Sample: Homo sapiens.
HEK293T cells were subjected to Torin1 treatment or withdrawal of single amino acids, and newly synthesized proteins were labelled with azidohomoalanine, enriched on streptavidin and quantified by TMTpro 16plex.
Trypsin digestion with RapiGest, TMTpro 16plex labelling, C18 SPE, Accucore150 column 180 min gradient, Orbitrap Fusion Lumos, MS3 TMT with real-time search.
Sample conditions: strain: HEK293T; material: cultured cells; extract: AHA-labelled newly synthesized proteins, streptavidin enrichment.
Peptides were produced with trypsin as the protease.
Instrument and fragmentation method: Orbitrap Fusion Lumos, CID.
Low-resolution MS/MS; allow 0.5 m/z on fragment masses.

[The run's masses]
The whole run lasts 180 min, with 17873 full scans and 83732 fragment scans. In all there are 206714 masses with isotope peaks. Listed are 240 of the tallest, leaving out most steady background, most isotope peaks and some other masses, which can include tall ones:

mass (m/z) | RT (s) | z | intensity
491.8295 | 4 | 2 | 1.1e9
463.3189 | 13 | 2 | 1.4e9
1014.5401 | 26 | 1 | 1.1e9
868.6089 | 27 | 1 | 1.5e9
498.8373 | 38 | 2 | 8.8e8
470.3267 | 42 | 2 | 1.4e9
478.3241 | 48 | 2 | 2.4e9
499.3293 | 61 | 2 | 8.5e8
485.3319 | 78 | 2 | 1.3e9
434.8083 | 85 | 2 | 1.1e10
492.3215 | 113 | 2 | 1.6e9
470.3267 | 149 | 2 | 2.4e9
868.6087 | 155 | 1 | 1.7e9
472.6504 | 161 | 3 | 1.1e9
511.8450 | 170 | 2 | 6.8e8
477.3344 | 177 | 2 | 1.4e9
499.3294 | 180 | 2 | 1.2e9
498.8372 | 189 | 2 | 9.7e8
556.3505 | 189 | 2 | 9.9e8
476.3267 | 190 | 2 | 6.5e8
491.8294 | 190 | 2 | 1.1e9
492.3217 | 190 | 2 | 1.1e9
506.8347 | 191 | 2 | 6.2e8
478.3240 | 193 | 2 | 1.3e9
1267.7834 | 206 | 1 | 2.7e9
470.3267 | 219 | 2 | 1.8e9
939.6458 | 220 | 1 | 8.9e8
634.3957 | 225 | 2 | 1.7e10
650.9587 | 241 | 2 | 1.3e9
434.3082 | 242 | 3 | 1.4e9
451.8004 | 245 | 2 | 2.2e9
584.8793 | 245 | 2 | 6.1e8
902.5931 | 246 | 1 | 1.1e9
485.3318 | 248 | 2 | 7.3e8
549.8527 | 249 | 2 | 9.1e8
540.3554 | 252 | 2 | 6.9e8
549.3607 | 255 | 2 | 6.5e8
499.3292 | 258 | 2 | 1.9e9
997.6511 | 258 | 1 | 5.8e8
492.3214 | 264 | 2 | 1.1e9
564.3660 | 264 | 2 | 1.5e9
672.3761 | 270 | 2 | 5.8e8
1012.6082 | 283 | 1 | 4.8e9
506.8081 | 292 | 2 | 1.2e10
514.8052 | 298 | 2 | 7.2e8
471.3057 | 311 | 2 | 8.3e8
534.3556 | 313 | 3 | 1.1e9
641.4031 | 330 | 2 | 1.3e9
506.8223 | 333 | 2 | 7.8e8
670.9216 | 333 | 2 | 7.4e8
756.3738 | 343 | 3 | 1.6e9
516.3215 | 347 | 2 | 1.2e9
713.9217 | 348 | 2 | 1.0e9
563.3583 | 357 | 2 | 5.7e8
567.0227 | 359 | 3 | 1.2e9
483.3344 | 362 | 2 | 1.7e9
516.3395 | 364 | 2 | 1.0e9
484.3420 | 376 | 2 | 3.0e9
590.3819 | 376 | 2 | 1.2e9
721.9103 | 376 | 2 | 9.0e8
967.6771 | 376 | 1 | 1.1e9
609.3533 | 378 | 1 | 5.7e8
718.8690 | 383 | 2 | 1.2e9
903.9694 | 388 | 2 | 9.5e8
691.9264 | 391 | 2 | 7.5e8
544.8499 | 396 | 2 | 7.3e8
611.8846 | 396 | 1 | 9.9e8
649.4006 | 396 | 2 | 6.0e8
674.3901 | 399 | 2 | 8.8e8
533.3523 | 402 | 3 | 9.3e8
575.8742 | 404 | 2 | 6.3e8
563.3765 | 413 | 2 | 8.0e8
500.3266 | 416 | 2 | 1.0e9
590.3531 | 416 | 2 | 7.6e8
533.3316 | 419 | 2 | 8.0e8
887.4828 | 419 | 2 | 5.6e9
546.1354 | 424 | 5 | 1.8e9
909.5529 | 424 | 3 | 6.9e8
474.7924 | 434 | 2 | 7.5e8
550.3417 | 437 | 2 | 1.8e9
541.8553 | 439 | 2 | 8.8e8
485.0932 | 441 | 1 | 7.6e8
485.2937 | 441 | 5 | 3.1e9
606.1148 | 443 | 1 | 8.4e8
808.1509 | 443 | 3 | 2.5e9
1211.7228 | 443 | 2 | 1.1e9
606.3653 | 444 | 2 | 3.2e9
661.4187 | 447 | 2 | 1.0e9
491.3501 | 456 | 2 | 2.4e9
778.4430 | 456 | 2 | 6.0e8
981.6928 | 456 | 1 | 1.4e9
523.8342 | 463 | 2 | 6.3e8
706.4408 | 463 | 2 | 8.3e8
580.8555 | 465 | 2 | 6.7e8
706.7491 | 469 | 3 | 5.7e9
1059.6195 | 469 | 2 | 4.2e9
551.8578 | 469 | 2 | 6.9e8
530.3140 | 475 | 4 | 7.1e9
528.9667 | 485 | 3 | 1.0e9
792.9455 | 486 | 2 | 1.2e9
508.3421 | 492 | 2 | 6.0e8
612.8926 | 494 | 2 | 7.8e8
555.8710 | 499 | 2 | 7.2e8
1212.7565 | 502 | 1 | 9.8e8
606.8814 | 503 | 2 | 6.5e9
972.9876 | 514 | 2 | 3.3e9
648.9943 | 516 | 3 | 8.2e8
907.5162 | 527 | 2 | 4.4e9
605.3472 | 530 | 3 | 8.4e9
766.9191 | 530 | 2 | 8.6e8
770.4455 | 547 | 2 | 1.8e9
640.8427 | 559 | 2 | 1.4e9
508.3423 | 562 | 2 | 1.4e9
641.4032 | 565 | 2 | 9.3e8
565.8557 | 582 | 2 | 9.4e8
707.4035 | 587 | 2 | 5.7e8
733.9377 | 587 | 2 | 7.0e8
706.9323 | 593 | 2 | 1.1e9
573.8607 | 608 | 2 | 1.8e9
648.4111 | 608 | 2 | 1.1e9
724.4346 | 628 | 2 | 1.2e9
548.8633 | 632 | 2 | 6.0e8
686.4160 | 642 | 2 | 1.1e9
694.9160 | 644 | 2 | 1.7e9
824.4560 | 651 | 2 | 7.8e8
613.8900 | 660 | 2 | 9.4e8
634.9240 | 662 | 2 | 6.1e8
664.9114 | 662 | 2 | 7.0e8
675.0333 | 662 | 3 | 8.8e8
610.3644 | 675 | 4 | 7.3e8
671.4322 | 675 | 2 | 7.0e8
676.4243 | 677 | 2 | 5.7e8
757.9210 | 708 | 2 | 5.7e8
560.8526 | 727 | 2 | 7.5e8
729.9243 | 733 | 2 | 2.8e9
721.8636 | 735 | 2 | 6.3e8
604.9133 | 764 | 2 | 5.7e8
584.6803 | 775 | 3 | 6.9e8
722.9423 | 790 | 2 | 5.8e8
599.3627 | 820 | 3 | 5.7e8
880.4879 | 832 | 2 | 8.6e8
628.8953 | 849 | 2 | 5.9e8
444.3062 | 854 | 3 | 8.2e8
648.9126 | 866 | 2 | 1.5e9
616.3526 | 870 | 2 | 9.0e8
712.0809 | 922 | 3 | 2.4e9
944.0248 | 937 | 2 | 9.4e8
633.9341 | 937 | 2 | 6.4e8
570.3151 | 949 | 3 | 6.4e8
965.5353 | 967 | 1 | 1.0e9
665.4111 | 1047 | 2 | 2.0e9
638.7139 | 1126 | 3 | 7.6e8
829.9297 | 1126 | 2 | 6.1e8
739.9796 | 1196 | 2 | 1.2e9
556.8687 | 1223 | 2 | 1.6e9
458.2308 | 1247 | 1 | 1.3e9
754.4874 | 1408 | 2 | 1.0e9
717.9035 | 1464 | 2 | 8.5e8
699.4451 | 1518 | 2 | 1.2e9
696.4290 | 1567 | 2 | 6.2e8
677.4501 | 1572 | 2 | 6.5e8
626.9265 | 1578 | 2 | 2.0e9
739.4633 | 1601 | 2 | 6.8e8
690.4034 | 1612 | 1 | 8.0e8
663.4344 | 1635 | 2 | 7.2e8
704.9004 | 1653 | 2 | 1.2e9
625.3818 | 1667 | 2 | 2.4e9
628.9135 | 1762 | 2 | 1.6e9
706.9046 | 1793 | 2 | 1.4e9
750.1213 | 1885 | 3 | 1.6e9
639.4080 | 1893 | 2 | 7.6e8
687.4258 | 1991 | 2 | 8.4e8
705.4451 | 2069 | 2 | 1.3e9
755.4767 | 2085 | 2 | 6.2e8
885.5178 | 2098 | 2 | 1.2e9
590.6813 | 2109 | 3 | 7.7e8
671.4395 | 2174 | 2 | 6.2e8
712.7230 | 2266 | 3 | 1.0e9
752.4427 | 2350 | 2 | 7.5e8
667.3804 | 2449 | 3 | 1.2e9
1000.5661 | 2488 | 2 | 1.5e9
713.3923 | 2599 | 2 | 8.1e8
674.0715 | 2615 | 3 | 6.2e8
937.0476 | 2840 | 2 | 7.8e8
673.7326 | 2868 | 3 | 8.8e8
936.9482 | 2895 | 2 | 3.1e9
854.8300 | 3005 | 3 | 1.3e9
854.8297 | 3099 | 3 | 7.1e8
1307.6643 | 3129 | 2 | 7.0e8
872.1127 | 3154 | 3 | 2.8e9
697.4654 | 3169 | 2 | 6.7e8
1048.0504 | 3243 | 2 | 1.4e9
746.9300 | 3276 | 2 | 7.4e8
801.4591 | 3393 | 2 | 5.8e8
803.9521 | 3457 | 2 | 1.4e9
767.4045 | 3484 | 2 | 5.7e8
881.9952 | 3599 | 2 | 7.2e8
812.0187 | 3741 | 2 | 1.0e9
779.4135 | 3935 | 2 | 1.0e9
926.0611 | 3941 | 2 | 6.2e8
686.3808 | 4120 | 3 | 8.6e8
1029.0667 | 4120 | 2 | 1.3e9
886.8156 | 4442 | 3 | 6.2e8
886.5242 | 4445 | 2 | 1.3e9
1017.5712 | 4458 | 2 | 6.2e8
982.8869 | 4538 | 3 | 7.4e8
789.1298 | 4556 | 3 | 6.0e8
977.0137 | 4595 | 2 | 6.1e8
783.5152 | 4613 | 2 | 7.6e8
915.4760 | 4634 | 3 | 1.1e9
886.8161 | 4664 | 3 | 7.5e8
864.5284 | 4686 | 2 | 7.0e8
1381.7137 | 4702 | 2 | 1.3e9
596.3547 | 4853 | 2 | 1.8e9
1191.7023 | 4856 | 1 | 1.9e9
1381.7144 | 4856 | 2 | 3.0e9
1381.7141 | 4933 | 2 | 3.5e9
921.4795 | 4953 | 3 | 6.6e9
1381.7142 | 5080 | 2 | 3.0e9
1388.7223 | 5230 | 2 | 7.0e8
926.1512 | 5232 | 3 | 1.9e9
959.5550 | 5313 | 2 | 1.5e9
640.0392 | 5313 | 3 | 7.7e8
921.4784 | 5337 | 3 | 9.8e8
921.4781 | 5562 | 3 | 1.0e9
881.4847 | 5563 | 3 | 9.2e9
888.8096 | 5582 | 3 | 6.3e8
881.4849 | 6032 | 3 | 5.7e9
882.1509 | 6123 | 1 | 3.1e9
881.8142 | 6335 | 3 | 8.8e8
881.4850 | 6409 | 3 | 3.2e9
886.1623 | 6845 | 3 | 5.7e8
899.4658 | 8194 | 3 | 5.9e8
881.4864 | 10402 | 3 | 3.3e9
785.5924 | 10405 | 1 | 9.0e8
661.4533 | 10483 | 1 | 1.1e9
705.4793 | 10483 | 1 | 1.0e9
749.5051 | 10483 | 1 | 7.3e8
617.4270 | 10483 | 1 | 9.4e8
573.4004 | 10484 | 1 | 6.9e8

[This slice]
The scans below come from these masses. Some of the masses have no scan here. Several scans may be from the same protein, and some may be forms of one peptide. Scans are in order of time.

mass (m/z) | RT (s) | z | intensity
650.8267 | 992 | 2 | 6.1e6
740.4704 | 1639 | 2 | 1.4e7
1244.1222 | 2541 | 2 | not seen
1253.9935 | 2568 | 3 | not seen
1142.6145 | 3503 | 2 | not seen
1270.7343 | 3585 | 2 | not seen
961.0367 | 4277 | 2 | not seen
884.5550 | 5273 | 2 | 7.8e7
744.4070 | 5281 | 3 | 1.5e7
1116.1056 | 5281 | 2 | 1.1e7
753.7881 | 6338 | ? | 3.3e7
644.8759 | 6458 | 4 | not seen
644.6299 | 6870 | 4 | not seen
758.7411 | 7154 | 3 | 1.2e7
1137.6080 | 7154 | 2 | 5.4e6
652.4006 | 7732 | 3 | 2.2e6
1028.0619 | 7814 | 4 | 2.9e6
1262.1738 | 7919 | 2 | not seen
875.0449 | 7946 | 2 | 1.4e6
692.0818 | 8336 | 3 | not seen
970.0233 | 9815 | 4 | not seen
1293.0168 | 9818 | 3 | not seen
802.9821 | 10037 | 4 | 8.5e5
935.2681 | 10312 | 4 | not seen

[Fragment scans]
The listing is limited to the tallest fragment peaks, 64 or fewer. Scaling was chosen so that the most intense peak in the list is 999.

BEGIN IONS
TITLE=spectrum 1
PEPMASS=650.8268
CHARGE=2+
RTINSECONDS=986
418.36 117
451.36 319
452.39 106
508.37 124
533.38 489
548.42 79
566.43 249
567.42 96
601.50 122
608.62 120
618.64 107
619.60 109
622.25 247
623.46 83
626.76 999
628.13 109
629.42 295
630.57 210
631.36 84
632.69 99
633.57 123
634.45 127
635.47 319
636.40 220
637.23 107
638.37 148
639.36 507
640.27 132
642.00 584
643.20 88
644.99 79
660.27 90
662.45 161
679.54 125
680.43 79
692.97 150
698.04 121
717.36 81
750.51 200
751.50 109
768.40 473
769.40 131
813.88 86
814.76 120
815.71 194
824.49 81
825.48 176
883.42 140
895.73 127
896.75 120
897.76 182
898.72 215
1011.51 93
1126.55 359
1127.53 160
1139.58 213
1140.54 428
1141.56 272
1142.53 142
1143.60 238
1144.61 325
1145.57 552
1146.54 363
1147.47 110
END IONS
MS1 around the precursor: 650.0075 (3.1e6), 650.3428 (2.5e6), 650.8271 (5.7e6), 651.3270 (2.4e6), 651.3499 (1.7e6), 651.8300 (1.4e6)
Ion assignments: b1 (418.36); b2 (533.38); a3 (634.45); y4 (639.36); y4 13C (640.27); precursor-H2O^2 (642.00); b3 (662.45); y5 (768.40); y5 13C (769.40); b4 (825.48); y6 (883.42); b5 (1011.51); b6 (1126.55); b6 13C (1127.53)
Ranked matches:
1) [TMTpro]-LDEYWDR [99%]
From: tRNA (34-2'-O)-methyltransferase regulator WDR6 (WDR6, Q9NNW5)

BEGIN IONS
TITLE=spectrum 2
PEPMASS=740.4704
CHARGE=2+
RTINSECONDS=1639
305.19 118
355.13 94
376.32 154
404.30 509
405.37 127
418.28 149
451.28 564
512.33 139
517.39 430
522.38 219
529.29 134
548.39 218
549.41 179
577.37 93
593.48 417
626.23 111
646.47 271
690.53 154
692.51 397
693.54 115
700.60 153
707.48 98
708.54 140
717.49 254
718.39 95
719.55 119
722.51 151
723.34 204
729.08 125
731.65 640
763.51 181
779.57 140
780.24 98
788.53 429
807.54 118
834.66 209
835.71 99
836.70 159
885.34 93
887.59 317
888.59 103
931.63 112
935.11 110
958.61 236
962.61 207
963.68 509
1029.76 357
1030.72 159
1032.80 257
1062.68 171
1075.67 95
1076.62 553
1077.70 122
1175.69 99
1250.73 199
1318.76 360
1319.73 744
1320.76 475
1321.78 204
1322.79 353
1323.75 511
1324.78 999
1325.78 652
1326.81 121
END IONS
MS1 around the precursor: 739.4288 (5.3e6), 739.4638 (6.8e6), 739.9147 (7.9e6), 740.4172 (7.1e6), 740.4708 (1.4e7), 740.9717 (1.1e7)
Ion assignments: a1 (376.32); b1 (404.30); b1 13C (405.37); y1 (451.28); b2 (517.39); y2 (522.38); y3 (593.48); b3 (646.47); y4 (692.51); y4 13C (693.54); b4 (717.49); b4 13C (718.39); precursor-H2O^2 (731.65); y5 (763.51); b5 (788.53); y6 (834.66); y6 13C (835.71); b6 (887.59); b6 13C (888.59); b7 (958.61); y7 (963.68); b8 (1029.76); b8 13C (1030.72); y8 (1076.62); y8 13C (1077.70)
Ranked matches:
1) [TMTpro]-VLEAAVAAK[TMTpro] [99%]
From: Translation initiation factor eIF2B subunit alpha (EIF2B1, Q14232)

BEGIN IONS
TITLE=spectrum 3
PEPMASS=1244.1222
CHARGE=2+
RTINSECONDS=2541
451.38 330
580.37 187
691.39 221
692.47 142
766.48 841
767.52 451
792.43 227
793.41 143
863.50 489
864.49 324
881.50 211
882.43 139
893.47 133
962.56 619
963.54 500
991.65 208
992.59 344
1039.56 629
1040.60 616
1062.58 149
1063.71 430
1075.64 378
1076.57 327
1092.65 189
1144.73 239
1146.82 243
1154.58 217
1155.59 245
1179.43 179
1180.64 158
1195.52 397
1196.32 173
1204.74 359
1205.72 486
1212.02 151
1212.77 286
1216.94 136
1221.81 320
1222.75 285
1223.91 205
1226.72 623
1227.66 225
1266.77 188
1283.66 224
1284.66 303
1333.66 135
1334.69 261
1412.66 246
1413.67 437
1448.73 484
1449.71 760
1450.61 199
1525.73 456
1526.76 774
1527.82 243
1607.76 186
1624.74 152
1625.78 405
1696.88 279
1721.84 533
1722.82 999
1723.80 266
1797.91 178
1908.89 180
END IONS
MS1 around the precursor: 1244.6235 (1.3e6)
Ion assignments: y1 (451.38); y2 (580.37); b3 (691.39); y3 (766.48); y3 13C (767.52); b4 (792.43); b4 13C (793.41); b5 (863.50); b5 13C (864.49); y4 (881.50); y4 13C (882.43); b6 (962.56); y6 (1039.56); b7 (1075.64); b7 13C (1076.57); y7 (1154.58); b8 (1204.74); y8 (1283.66); b9 (1333.66); y9 (1412.66); b10 (1448.73); y10 (1525.73); y11-NH3 (1607.76); y11 (1624.74); b13 (1721.84); y14-NH3 (1908.89)
Ranked matches:
1) [TMTpro]-QEETAVLEEDSADWEK[TMTpro] [99%]
From: Synapse-associated protein 1 (SYAP1, Q96A49)

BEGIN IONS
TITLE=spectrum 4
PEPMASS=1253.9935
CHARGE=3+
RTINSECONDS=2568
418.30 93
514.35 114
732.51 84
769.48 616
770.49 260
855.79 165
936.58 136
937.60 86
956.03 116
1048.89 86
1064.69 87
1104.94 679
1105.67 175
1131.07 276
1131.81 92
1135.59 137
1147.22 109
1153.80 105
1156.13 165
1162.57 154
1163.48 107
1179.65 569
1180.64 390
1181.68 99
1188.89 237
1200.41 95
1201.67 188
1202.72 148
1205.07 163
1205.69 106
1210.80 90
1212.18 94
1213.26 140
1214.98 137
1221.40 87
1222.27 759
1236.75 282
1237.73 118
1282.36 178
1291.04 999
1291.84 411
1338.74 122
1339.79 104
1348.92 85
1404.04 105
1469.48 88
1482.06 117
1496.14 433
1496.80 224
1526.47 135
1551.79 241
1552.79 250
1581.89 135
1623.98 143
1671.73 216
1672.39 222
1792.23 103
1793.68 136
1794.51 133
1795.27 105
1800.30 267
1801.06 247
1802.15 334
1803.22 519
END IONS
Ion assignments: b1 (418.30); y5 (514.35); y8 (769.48); y8 13C (770.49); b5 (936.58); b5 13C (937.60); y16^2 (956.03); y18^2 (1048.89); b6 (1064.69); y19^2 (1104.94); b19^2 (1147.22); y20-H2O^2 (1153.80); y20^2 or b7-NH3 (1162.57); b7 (1179.65); b7 13C (1180.64); y9 (1201.67); y9 13C (1202.72); b8 (1236.75); b8 13C (1237.73); y23-H2O^2 (1282.36); y23^2 (1291.04); y10 (1338.74); y10 13C (1339.79); y24^2 (1348.92); y26^2 (1469.48); b22^2 (1496.14); y27^2 (1526.47); b11 (1551.79); b11 13C (1552.79); y13 or b25^2 (1623.98); b29^2 (1793.68)
Ranked matches:
1) [TMTpro]-IYQNIQDGSLDLNAAESGVQ[Deamidated]HK[TMTpro]PSAPQGGR [80%]
2) [TMTpro]-IYQNIQDGSLDLN[Deamidated]AAESGVQHK[TMTpro]PSAPQGGR [10%]
From: Ras-related protein Rab-14 (RAB14, P61106)

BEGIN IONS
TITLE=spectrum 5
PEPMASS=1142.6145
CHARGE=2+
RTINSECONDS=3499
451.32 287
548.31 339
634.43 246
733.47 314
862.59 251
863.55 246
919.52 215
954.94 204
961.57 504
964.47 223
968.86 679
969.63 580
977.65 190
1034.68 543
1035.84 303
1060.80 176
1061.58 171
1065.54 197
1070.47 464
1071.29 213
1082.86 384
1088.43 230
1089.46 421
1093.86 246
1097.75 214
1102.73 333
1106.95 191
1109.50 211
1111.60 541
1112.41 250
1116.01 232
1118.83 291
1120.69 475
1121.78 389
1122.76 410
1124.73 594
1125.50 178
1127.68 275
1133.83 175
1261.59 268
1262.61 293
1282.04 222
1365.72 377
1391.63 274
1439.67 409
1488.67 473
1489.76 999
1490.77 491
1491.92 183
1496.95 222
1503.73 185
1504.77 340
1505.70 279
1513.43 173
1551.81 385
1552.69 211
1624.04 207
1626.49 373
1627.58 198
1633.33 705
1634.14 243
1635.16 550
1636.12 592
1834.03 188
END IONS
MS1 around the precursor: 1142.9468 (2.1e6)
Ion assignments: y1 (451.32); b3 (634.43); b4 (733.47); b5 (919.52); y6 (964.47); precursor-H2O^2 (1133.83); y10 (1365.72); b10 (1391.63); b11 (1504.77); b11 13C (1505.70); y11 (1551.81); y11 13C (1552.69); b14 (1834.03)
Ranked matches:
1) [TMTpro]-SLEVWGSQEALEEAK[TMTpro] [90%]
From: DNA repair protein complementing XP-A cells (XPA, P23025)

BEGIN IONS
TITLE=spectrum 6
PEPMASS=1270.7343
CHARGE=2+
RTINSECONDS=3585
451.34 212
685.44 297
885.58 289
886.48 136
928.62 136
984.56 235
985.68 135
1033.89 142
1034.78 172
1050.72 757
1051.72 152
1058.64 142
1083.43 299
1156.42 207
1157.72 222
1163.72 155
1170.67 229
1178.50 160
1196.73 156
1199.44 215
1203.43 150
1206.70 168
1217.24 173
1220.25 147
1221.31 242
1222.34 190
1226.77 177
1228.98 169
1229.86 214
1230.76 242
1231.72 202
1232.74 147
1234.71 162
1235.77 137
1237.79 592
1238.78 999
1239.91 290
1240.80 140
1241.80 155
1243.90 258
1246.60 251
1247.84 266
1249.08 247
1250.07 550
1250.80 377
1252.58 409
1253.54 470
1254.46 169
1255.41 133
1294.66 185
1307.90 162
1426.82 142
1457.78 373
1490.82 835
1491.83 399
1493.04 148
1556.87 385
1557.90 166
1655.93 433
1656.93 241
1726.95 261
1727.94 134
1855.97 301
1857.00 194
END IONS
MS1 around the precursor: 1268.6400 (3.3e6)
Ion assignments: y1 (451.34); y3 (685.44); y5 (885.58); y5 13C (886.48); b11^2 (928.62); y6 (984.56); y6 13C (985.68); b4 (1050.72); b4 13C (1051.72); y8 (1246.60); b6 (1294.66); b7 (1457.78); y10 (1490.82); y10 13C (1491.83); b8 (1556.87); b8 13C (1557.90); b9 (1655.93); b9 13C (1656.93); b10 (1726.95); b10 13C (1727.94); b11 (1855.97); b11 13C (1857.00)
Ranked matches:
1) [TMTpro]-AQNK[TMTpro]PFYVVAESFK[TMTpro] [99%]
From: Translation initiation factor eIF2B subunit alpha (EIF2B1, Q14232)

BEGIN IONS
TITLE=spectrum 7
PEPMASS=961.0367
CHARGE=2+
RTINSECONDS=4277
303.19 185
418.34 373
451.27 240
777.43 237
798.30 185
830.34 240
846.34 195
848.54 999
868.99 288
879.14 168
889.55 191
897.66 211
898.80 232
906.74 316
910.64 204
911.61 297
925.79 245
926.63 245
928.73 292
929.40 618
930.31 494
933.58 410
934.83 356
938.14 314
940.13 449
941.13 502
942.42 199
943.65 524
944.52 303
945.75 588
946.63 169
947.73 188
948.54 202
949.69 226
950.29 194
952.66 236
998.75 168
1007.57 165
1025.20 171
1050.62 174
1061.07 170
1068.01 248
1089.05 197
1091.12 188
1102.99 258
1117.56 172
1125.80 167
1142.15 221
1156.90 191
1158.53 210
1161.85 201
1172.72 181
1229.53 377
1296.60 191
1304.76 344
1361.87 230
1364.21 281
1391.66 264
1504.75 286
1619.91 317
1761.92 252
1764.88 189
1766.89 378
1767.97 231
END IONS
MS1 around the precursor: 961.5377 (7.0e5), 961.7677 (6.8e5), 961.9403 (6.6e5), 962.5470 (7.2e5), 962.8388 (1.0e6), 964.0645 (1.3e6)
Ion assignments: y2 (303.19); b1 or y3 (418.34); b6-H2O (897.66)
Ranked matches:
1) [TMTpro]-ILSPSIMVSASIDQR [45%]
From: tRNA (34-2'-O)-methyltransferase regulator WDR6 (WDR6, Q9NNW5), if the peptide is right

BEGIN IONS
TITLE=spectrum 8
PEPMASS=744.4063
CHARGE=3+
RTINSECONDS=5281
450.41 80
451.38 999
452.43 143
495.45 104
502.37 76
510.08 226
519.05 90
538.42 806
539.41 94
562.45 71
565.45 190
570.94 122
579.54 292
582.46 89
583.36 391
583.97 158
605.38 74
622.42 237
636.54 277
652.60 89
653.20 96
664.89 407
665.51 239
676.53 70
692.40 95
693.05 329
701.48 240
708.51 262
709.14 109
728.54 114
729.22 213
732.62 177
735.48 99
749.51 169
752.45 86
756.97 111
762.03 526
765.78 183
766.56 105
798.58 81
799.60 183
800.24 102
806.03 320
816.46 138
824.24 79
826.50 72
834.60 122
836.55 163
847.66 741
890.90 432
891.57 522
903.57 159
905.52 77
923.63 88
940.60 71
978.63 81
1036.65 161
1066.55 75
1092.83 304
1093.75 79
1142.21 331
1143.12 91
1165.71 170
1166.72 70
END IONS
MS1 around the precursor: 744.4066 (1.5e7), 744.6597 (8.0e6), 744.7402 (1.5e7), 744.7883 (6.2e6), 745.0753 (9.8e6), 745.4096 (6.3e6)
Ion assignments: y1 (451.38); b7^2 (519.05); y2 (538.42); y2 13C (539.41); b2 (565.45); b8^2 (583.36); b3 (652.60); b9^2 (664.89); y3 (701.48); b10^2 (708.51); b11-H2O^2 (756.97); y4 (816.46); b5 (836.55); b12^2 (847.66); b13^2 or y13^2 (890.90); y5 (903.57); b6-H2O (905.52); b6 (923.63); b7 (1036.65); y6 (1066.55); b8 (1165.71); b8 13C (1166.72)
Ranked matches:
1) [TMTpro]-FISLASLEYSDYSK[TMTpro] [99%]
From: Translation initiation factor eIF2B subunit alpha (EIF2B1, Q14232)

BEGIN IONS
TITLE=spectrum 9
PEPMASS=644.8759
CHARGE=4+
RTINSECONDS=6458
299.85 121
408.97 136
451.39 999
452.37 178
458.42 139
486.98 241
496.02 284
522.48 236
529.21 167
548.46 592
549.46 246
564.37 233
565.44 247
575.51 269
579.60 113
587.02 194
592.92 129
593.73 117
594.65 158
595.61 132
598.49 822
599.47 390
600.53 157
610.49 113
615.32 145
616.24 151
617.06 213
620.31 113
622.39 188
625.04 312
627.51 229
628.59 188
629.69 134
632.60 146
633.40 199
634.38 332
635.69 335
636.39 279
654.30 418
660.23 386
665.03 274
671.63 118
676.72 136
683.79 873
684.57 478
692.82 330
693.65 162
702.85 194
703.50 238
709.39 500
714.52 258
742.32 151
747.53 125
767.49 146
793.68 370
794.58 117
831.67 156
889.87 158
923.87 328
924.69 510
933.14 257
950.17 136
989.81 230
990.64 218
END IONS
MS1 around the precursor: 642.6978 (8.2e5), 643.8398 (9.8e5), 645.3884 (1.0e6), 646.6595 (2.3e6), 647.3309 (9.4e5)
Ion assignments: y1 (451.39); y1 13C (452.37); y2 (565.44); y8^2 (575.51); b10^2 (615.32); y9^2 (625.04); b11^2 (665.03); y11^2 (702.85); b4 (703.50); b12^2 (714.52); y12^2 (767.49); y14^2 (831.67); b17^2 (950.17)
Ranked matches:
1) [TMTpro]-ADLVIVGAEGVVEN[Deamidated]GGIINK[TMTpro] [80%]
From: Translation initiation factor eIF2B subunit alpha (EIF2B1, Q14232), if the peptide is right

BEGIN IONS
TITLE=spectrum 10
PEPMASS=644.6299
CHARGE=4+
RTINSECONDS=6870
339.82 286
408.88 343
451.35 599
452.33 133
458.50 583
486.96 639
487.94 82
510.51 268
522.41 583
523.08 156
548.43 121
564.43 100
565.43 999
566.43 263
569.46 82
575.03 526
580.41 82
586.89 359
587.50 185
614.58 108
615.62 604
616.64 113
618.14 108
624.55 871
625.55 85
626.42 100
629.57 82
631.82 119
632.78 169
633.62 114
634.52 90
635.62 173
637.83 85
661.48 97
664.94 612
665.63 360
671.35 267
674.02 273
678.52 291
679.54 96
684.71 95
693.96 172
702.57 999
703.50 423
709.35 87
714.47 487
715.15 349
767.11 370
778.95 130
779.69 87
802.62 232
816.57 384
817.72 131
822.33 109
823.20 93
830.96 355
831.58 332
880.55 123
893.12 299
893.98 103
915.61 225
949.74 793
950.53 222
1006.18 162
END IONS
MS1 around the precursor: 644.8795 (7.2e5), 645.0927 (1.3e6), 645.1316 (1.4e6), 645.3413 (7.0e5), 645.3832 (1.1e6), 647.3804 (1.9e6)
Ion assignments: y3^2 (339.82); y1 (451.35); y1 13C (452.33); y7^2 (510.51); y2-NH3 (548.43); y2 (565.43); y2 13C (566.43); y8^2 (575.03); b10^2 (615.62); y9^2 (624.55); y3-NH3 (661.48); b11^2 (664.94); y10^2 (674.02); y3 (678.52); y3 13C (679.54); y11^2 (702.57); b12^2 (714.47); y12^2 (767.11); b13^2 (778.95); y13^2 (802.62); b5 (816.57); b5 13C (817.72); y14^2 (830.96); y15^2 (880.55); b16^2 (893.12); b6 (915.61); b17^2 (949.74); b18^2 (1006.18)
Ranked matches:
1) [TMTpro]-ADLVIVGAEGVVENGGIINK[TMTpro] [99%]
From: Translation initiation factor eIF2B subunit alpha (EIF2B1, Q14232)

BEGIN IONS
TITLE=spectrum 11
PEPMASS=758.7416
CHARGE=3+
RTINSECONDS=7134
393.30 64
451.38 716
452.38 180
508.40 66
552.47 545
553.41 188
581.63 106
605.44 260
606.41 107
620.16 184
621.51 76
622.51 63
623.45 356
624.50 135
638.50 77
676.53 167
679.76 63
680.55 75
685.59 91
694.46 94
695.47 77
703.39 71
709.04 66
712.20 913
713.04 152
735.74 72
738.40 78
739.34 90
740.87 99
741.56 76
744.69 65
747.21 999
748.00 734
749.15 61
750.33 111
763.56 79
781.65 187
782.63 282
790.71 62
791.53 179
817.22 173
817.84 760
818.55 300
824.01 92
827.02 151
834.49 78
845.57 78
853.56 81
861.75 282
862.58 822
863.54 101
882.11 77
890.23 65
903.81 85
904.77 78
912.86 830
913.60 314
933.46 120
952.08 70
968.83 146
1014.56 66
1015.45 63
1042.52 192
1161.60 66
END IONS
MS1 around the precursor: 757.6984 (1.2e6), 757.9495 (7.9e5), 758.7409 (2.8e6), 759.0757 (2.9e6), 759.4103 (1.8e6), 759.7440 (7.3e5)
Ion assignments: y1 (451.38); y1 13C (452.38); y2 (552.47); y2 13C (553.41); b7^2 (581.63); y3-H2O (605.44); y3-H2O 13C (606.41); y3 (623.45); b8^2 (638.50); y4-H2O (676.53); y4 (694.46); b9^2 (712.20); b4 (738.40); b10^2 (747.21); y5-H2O (763.56); y5 (781.65); y6-H2O (834.49); b14-H2O^2 (903.81); b14^2 (912.86); b6 (1014.56); b7 (1161.60)
Ranked matches:
1) [TMTpro]-DFGNYLFNFASAATK[TMTpro] [99%]
From: Synapse-associated protein 1 (SYAP1, Q96A49)

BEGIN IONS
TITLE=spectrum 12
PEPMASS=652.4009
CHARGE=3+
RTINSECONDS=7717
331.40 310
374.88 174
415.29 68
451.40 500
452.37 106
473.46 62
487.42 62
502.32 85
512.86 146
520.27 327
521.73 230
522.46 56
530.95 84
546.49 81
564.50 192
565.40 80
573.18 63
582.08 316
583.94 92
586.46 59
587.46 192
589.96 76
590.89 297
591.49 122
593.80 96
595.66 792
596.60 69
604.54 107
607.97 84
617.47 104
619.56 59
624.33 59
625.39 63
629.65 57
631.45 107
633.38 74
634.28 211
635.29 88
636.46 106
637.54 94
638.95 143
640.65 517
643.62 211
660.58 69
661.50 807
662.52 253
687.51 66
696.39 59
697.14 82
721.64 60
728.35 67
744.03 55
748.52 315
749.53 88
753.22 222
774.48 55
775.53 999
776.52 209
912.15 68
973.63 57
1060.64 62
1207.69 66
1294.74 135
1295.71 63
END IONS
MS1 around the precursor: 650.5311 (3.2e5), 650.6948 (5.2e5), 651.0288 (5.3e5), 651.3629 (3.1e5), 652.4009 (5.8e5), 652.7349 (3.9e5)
Ion assignments: y3^2 (331.40); y4^2 (374.88); y1 (451.40); y1 13C (452.37); b6^2 (487.42); b7^2 (530.95); y2-H2O (546.49); y2 (564.50); y2 13C (565.40); y8-H2O^2 (582.08); y8^2 (590.89); b8-H2O^2 (595.66); b8^2 (604.54); y3 (661.50); b10-H2O^2 (687.51); b10^2 (696.39); b11-H2O^2 (744.03); y4 (748.52); y4 13C (749.53); b11^2 (753.22); b4 (775.53); b4 13C (776.52); b6 (973.63); b7 (1060.64); b8 (1207.69); b9 (1294.74); b9 13C (1295.71)
Ranked matches:
1) [TMTpro]-MLLIPTSFSPLK[TMTpro] [99%]
From: Protein NipSnap homolog 3A (NIPSNAP3A, Q9UFN0)

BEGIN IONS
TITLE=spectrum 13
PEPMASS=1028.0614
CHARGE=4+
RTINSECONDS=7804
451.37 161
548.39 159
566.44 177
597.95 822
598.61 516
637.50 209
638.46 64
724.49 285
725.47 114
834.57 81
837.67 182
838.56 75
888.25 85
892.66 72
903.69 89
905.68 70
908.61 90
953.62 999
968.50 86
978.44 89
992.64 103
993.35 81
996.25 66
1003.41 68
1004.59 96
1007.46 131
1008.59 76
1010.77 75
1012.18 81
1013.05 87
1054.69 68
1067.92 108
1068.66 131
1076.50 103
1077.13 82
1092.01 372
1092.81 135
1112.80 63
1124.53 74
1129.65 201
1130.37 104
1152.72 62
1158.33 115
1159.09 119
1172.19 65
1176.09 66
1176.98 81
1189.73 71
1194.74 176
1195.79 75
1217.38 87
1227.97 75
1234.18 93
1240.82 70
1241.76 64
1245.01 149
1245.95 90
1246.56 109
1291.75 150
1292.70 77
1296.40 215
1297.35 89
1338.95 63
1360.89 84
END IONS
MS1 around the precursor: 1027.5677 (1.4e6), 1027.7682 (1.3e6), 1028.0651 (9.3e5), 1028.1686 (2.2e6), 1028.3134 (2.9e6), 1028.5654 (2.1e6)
Ion assignments: y1 (451.37); y2-H2O or b5^2 (548.39); y2 (566.44); b6^2 (597.95); y3 (637.50); y3 13C (638.46); y4 (724.49); y4 13C (725.47); b10^2 or y5 (837.67); y6 (908.61); b3 (953.62); y15^2 (996.25); b15^2 (1124.53); b6 (1194.74); b6 13C (1195.79); b7 (1291.75); b7 13C (1292.70); b18^2 (1296.40)
Ranked matches:
1) [TMTpro]-K[TMTpro]SEAAVPPWVDTNDEETIQQQILALSADK[TMTpro] [99%]
From: Synapse-associated protein 1 (SYAP1, Q96A49)

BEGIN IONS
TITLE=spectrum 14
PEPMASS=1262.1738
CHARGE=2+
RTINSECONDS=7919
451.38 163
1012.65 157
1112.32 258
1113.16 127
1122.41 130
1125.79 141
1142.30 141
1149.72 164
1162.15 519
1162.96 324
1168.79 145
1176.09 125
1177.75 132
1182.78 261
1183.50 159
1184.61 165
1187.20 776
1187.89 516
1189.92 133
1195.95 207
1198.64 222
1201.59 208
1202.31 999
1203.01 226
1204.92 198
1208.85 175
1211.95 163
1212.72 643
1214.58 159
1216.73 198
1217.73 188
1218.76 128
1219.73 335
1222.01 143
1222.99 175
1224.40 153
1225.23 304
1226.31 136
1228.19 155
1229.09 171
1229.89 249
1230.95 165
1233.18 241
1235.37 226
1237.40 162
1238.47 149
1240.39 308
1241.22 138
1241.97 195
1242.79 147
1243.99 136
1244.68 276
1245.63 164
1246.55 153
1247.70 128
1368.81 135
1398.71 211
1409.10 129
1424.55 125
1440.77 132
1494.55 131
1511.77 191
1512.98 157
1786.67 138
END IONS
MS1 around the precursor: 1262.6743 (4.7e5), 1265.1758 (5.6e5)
Ion assignments: y1 (451.38); y7 (1012.65); y8 (1125.79); a7 (1184.61); b7 (1212.72); y9 (1240.39); y9 13C (1241.22); b9 (1398.71); b10 (1511.77)
Ranked matches:
1) [TMTpro]-FFNANQWADIFQASGAK[TMTpro] [90%]
From: Plasma alpha-L-fucosidase (FUCA2, Q9BTY2)

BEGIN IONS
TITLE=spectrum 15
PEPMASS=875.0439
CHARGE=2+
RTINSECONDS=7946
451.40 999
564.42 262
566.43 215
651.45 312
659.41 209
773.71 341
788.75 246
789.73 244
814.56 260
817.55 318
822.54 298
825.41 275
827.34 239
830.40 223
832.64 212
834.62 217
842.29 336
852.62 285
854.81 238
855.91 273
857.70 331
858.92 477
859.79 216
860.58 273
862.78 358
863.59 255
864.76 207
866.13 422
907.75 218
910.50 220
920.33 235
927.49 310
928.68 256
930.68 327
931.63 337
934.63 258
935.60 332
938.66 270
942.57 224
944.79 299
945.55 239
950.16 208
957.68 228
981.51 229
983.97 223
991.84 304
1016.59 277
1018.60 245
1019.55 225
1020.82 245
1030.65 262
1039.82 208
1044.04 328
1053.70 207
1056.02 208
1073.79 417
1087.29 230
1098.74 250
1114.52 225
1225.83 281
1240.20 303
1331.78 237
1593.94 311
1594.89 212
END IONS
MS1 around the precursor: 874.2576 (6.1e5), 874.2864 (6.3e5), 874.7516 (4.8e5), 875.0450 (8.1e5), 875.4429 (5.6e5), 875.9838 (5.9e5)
Ion assignments: y1 (451.40); y2 (564.42); y3 (651.45); b3 (659.41); y4 (814.56); b4 (822.54); precursor-H2O^2 (866.13); y5 (927.49); b5 (935.60); b6 (1098.74); y8 (1331.78)
Ranked matches:
1) [TMTpro]-LLQYLYSLK[TMTpro] [99%]
From: Protein farnesyltransferase subunit beta (FNTB, P49356)

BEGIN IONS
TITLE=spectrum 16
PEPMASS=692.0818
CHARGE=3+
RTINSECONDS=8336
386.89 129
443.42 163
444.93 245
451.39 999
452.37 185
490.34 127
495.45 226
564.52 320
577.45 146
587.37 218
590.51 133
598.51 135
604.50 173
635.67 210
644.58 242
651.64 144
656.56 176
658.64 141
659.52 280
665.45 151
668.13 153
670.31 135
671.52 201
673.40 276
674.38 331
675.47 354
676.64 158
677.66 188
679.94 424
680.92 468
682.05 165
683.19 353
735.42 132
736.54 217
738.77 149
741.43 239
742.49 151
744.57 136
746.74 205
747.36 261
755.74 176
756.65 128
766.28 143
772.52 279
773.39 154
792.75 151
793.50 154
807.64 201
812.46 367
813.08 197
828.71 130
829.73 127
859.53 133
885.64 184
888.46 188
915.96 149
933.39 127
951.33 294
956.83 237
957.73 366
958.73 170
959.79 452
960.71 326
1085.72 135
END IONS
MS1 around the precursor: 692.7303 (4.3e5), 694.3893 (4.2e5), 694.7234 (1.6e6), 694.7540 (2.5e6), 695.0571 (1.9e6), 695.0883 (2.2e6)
Ion assignments: y1 (451.39); y1 13C (452.37); y2 (604.50); b3 (659.52); y3 (741.43); b4 or y10^2 (772.52); b11^2 (812.46); b5 (885.64); y4 (888.46); b6 (956.83); b7 (1085.72)
Ranked matches:
1) [TMTpro]-ILQLLAETFHH[Oxidation]K[TMTpro] [70%]
From: tRNA (34-2'-O)-methyltransferase regulator WDR6 (WDR6, Q9NNW5), if the peptide is right

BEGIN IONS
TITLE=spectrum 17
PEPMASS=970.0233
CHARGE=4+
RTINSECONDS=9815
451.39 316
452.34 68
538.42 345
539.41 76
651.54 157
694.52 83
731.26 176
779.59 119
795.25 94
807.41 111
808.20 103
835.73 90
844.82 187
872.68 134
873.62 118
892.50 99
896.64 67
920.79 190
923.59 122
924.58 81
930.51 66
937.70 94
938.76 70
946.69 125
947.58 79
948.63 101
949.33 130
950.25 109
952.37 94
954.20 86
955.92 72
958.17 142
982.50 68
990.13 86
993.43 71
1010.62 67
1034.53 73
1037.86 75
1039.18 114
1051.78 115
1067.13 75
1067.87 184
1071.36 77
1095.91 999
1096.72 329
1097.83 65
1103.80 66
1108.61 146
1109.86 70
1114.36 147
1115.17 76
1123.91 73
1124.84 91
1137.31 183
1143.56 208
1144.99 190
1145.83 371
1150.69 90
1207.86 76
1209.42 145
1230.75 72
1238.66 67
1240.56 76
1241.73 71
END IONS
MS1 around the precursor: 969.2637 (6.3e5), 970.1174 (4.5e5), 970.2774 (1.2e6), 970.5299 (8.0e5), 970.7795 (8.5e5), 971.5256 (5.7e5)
Ion assignments: y1 (451.39); y1 13C (452.34); y2 (538.42); y2 13C (539.41); y3 (651.54); b3 (694.52); y4 (779.59); y12^2 (795.25); y5 (892.50); y15^2 (958.17); b16^2 (1039.18); y17^2 (1067.13); b17^2 (1095.91); y18^2 (1123.91); b19^2 (1209.42)
Ranked matches:
1) [TMTpro]-YLLGNNSSEDSFLFANIVQPLAETGLQLSK[TMTpro] [99%]
From: Acyl-CoA dehydrogenase family member 11 (ACAD11, Q709F0)

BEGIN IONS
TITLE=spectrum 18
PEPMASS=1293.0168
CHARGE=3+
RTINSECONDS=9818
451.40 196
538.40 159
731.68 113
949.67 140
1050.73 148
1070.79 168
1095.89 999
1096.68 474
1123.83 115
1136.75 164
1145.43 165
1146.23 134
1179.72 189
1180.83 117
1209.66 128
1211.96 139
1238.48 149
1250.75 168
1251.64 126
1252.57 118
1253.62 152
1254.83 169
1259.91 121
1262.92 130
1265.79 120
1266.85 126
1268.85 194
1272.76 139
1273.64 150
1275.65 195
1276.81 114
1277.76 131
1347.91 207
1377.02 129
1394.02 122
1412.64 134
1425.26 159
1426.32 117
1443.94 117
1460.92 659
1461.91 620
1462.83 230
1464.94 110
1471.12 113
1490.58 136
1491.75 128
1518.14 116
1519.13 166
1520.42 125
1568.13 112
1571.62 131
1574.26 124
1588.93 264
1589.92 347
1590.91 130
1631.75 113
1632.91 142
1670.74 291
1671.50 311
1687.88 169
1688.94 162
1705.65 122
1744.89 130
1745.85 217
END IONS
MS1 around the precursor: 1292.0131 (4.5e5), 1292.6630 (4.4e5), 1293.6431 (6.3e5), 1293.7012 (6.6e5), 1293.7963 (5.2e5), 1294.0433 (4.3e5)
The same neutral mass as scan 17, at another charge and at about the same time. Recurring here: scan 17's b17^2, y1, y2 and y18^2.
Ion assignments: y1 (451.40); y2 (538.40); y6 (949.67); y7 (1050.73); b17^2 (1095.89); y18^2 (1123.83); b18^2 (1145.43); y8 (1179.72); y8 13C (1180.83); y9 (1250.75); y9 13C (1251.64); y11 (1460.92); y11 13C (1461.91); b24^2 (1464.94); y12 (1588.93); b12 (1631.75); b12 13C (1632.91); b28^2 (1670.74); y13 (1687.88); y13 13C (1688.94); y29^2 (1705.65); b13 (1744.89)
Ranked matches:
1) [TMTpro]-YLLGNNSSEDSFLFANIVQPLAETGLQLSK[TMTpro] [90%]
From: Acyl-CoA dehydrogenase family member 11 (ACAD11, Q709F0)

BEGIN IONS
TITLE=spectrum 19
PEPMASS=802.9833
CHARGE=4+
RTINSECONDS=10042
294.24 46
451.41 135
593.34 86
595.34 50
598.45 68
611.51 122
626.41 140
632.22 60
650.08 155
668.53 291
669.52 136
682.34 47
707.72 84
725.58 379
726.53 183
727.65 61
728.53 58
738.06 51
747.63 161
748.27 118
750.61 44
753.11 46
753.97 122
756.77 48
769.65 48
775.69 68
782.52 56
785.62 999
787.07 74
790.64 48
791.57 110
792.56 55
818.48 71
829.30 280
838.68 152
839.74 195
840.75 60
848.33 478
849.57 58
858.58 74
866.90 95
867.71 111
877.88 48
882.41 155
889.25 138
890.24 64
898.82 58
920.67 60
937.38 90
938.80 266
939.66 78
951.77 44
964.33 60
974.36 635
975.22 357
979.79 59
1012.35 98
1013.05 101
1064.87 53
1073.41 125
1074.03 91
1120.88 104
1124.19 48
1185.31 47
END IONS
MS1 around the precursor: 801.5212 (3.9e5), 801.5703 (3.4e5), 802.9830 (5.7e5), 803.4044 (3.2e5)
Ion assignments: b14^3 or y5-H2O (593.34); a3 (598.45); y5 (611.51); b3 or b15^3 (626.41); b16^3 (650.08); y6 (668.53); y6 13C (669.52); y7 (725.58); y7 13C (726.53); b11^2 (775.69); b20^3 (791.57); y8 (838.68); b13^2 (839.74); b14^2 (889.25); b15^2 (938.80); y9 (951.77); y20^2 or b16^2 (974.36); b27^3 (1012.35); b19-H2O^2 (1120.88)
Ranked matches:
1) [TMTpro]-HLAWLLHSGVMGAVVAPLTILGGPLLIR [98%]
From: Growth hormone-inducible transmembrane protein (GHITM, Q9H3K2)

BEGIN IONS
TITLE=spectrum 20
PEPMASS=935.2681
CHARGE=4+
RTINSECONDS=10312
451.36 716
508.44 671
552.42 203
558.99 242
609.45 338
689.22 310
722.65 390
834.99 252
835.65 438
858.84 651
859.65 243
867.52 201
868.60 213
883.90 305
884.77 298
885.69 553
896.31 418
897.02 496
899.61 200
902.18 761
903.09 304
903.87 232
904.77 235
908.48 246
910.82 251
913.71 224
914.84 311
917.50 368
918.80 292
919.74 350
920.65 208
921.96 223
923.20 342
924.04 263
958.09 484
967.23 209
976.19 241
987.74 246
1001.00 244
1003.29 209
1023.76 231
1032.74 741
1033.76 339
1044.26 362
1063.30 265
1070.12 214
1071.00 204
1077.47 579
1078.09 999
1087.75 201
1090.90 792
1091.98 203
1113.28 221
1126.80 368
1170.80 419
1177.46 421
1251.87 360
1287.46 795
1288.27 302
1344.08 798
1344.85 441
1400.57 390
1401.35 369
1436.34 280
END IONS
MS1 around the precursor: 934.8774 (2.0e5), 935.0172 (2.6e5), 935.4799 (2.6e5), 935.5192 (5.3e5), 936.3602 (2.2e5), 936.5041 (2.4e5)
Ion assignments: y1 (451.36); y2 (508.44); b7^2 (558.99); y3 (609.45); y5 (867.52); b14-H2O^2 (885.69); y14^2 (918.80); b17^2 (1063.30); b20^2 (1251.87); b21^2 (1287.46); b22^2 (1344.08); b23^2 (1400.57)
Ranked matches:
1) [TMTpro]-VEGLWNLFLPAVSGLSHVDYALIAEETGK[TMTpro] via the M+1 peak [30%]
2) [TMTpro]-VEGLWN[Deamidated]LFLPAVSGLSHVDYALIAEETGK[TMTpro] [30%]
From: Acyl-CoA dehydrogenase family member 11 (ACAD11, Q709F0), if the peptide is right

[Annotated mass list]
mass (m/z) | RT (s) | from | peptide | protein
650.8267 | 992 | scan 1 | [TMTpro]-LDEYWDR | WDR6
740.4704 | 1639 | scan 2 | [TMTpro]-VLEAAVAAK[TMTpro] | EIF2B1
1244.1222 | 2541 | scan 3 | [TMTpro]-QEETAVLEEDSADWEK[TMTpro] | SYAP1
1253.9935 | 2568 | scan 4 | [TMTpro]-IYQNIQDGSLDLNAAESGVQ[Deamidated]HK[TMTpro]PSAPQGGR (site uncertain) | RAB14
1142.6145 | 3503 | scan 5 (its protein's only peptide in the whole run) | [TMTpro]-SLEVWGSQEALEEAK[TMTpro] | XPA (rests on one peptide)
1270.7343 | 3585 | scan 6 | [TMTpro]-AQNK[TMTpro]PFYVVAESFK[TMTpro] | EIF2B1
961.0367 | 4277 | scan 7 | [TMTpro]-ILSPSIMVSASIDQR (only a guess) | WDR6, if the peptide is right
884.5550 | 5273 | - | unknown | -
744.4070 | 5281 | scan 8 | [TMTpro]-FISLASLEYSDYSK[TMTpro] | EIF2B1
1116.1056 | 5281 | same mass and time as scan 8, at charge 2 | [TMTpro]-FISLASLEYSDYSK[TMTpro] | EIF2B1
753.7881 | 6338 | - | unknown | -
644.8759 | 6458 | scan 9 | [TMTpro]-ADLVIVGAEGVVEN[Deamidated]GGIINK[TMTpro] (uncertain) | EIF2B1, if the peptide is right
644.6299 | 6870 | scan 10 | [TMTpro]-ADLVIVGAEGVVENGGIINK[TMTpro] | EIF2B1
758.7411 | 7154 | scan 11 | [TMTpro]-DFGNYLFNFASAATK[TMTpro] | SYAP1
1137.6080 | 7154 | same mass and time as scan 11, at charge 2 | [TMTpro]-DFGNYLFNFASAATK[TMTpro] | SYAP1
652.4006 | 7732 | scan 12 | [TMTpro]-MLLIPTSFSPLK[TMTpro] | NIPSNAP3A
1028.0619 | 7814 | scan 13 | [TMTpro]-K[TMTpro]SEAAVPPWVDTNDEETIQQQILALSADK[TMTpro] | SYAP1
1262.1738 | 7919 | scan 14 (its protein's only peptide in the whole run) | [TMTpro]-FFNANQWADIFQASGAK[TMTpro] | FUCA2 (rests on one peptide)
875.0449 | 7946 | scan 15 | [TMTpro]-LLQYLYSLK[TMTpro] | FNTB
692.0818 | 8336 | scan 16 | [TMTpro]-ILQLLAETFHH[Oxidation]K[TMTpro] (uncertain) | WDR6, if the peptide is right
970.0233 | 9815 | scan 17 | [TMTpro]-YLLGNNSSEDSFLFANIVQPLAETGLQLSK[TMTpro] | ACAD11
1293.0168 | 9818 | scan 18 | [TMTpro]-YLLGNNSSEDSFLFANIVQPLAETGLQLSK[TMTpro] | ACAD11
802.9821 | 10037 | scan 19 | [TMTpro]-HLAWLLHSGVMGAVVAPLTILGGPLLIR | GHITM
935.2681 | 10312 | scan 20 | [TMTpro]-VEGLWNLFLPAVSGLSHVDYALIAEETGK[TMTpro] via the M+1 peak (only a guess) | ACAD11, if the peptide is right

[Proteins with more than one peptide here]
- Scans 2, 6, 8 and 10: 4 peptides of Translation initiation factor eIF2B subunit alpha (EIF2B1, Q14232). These scans cover residues 75-88, 137-145, 190-209 and 221-234 of its 305 residues. Scan 9 may belong here too.
- Scans 3, 11 and 13: 3 peptides of Synapse-associated protein 1 (SYAP1, Q96A49). These scans cover residues 56-70, 119-147 and 303-318 of its 352 residues.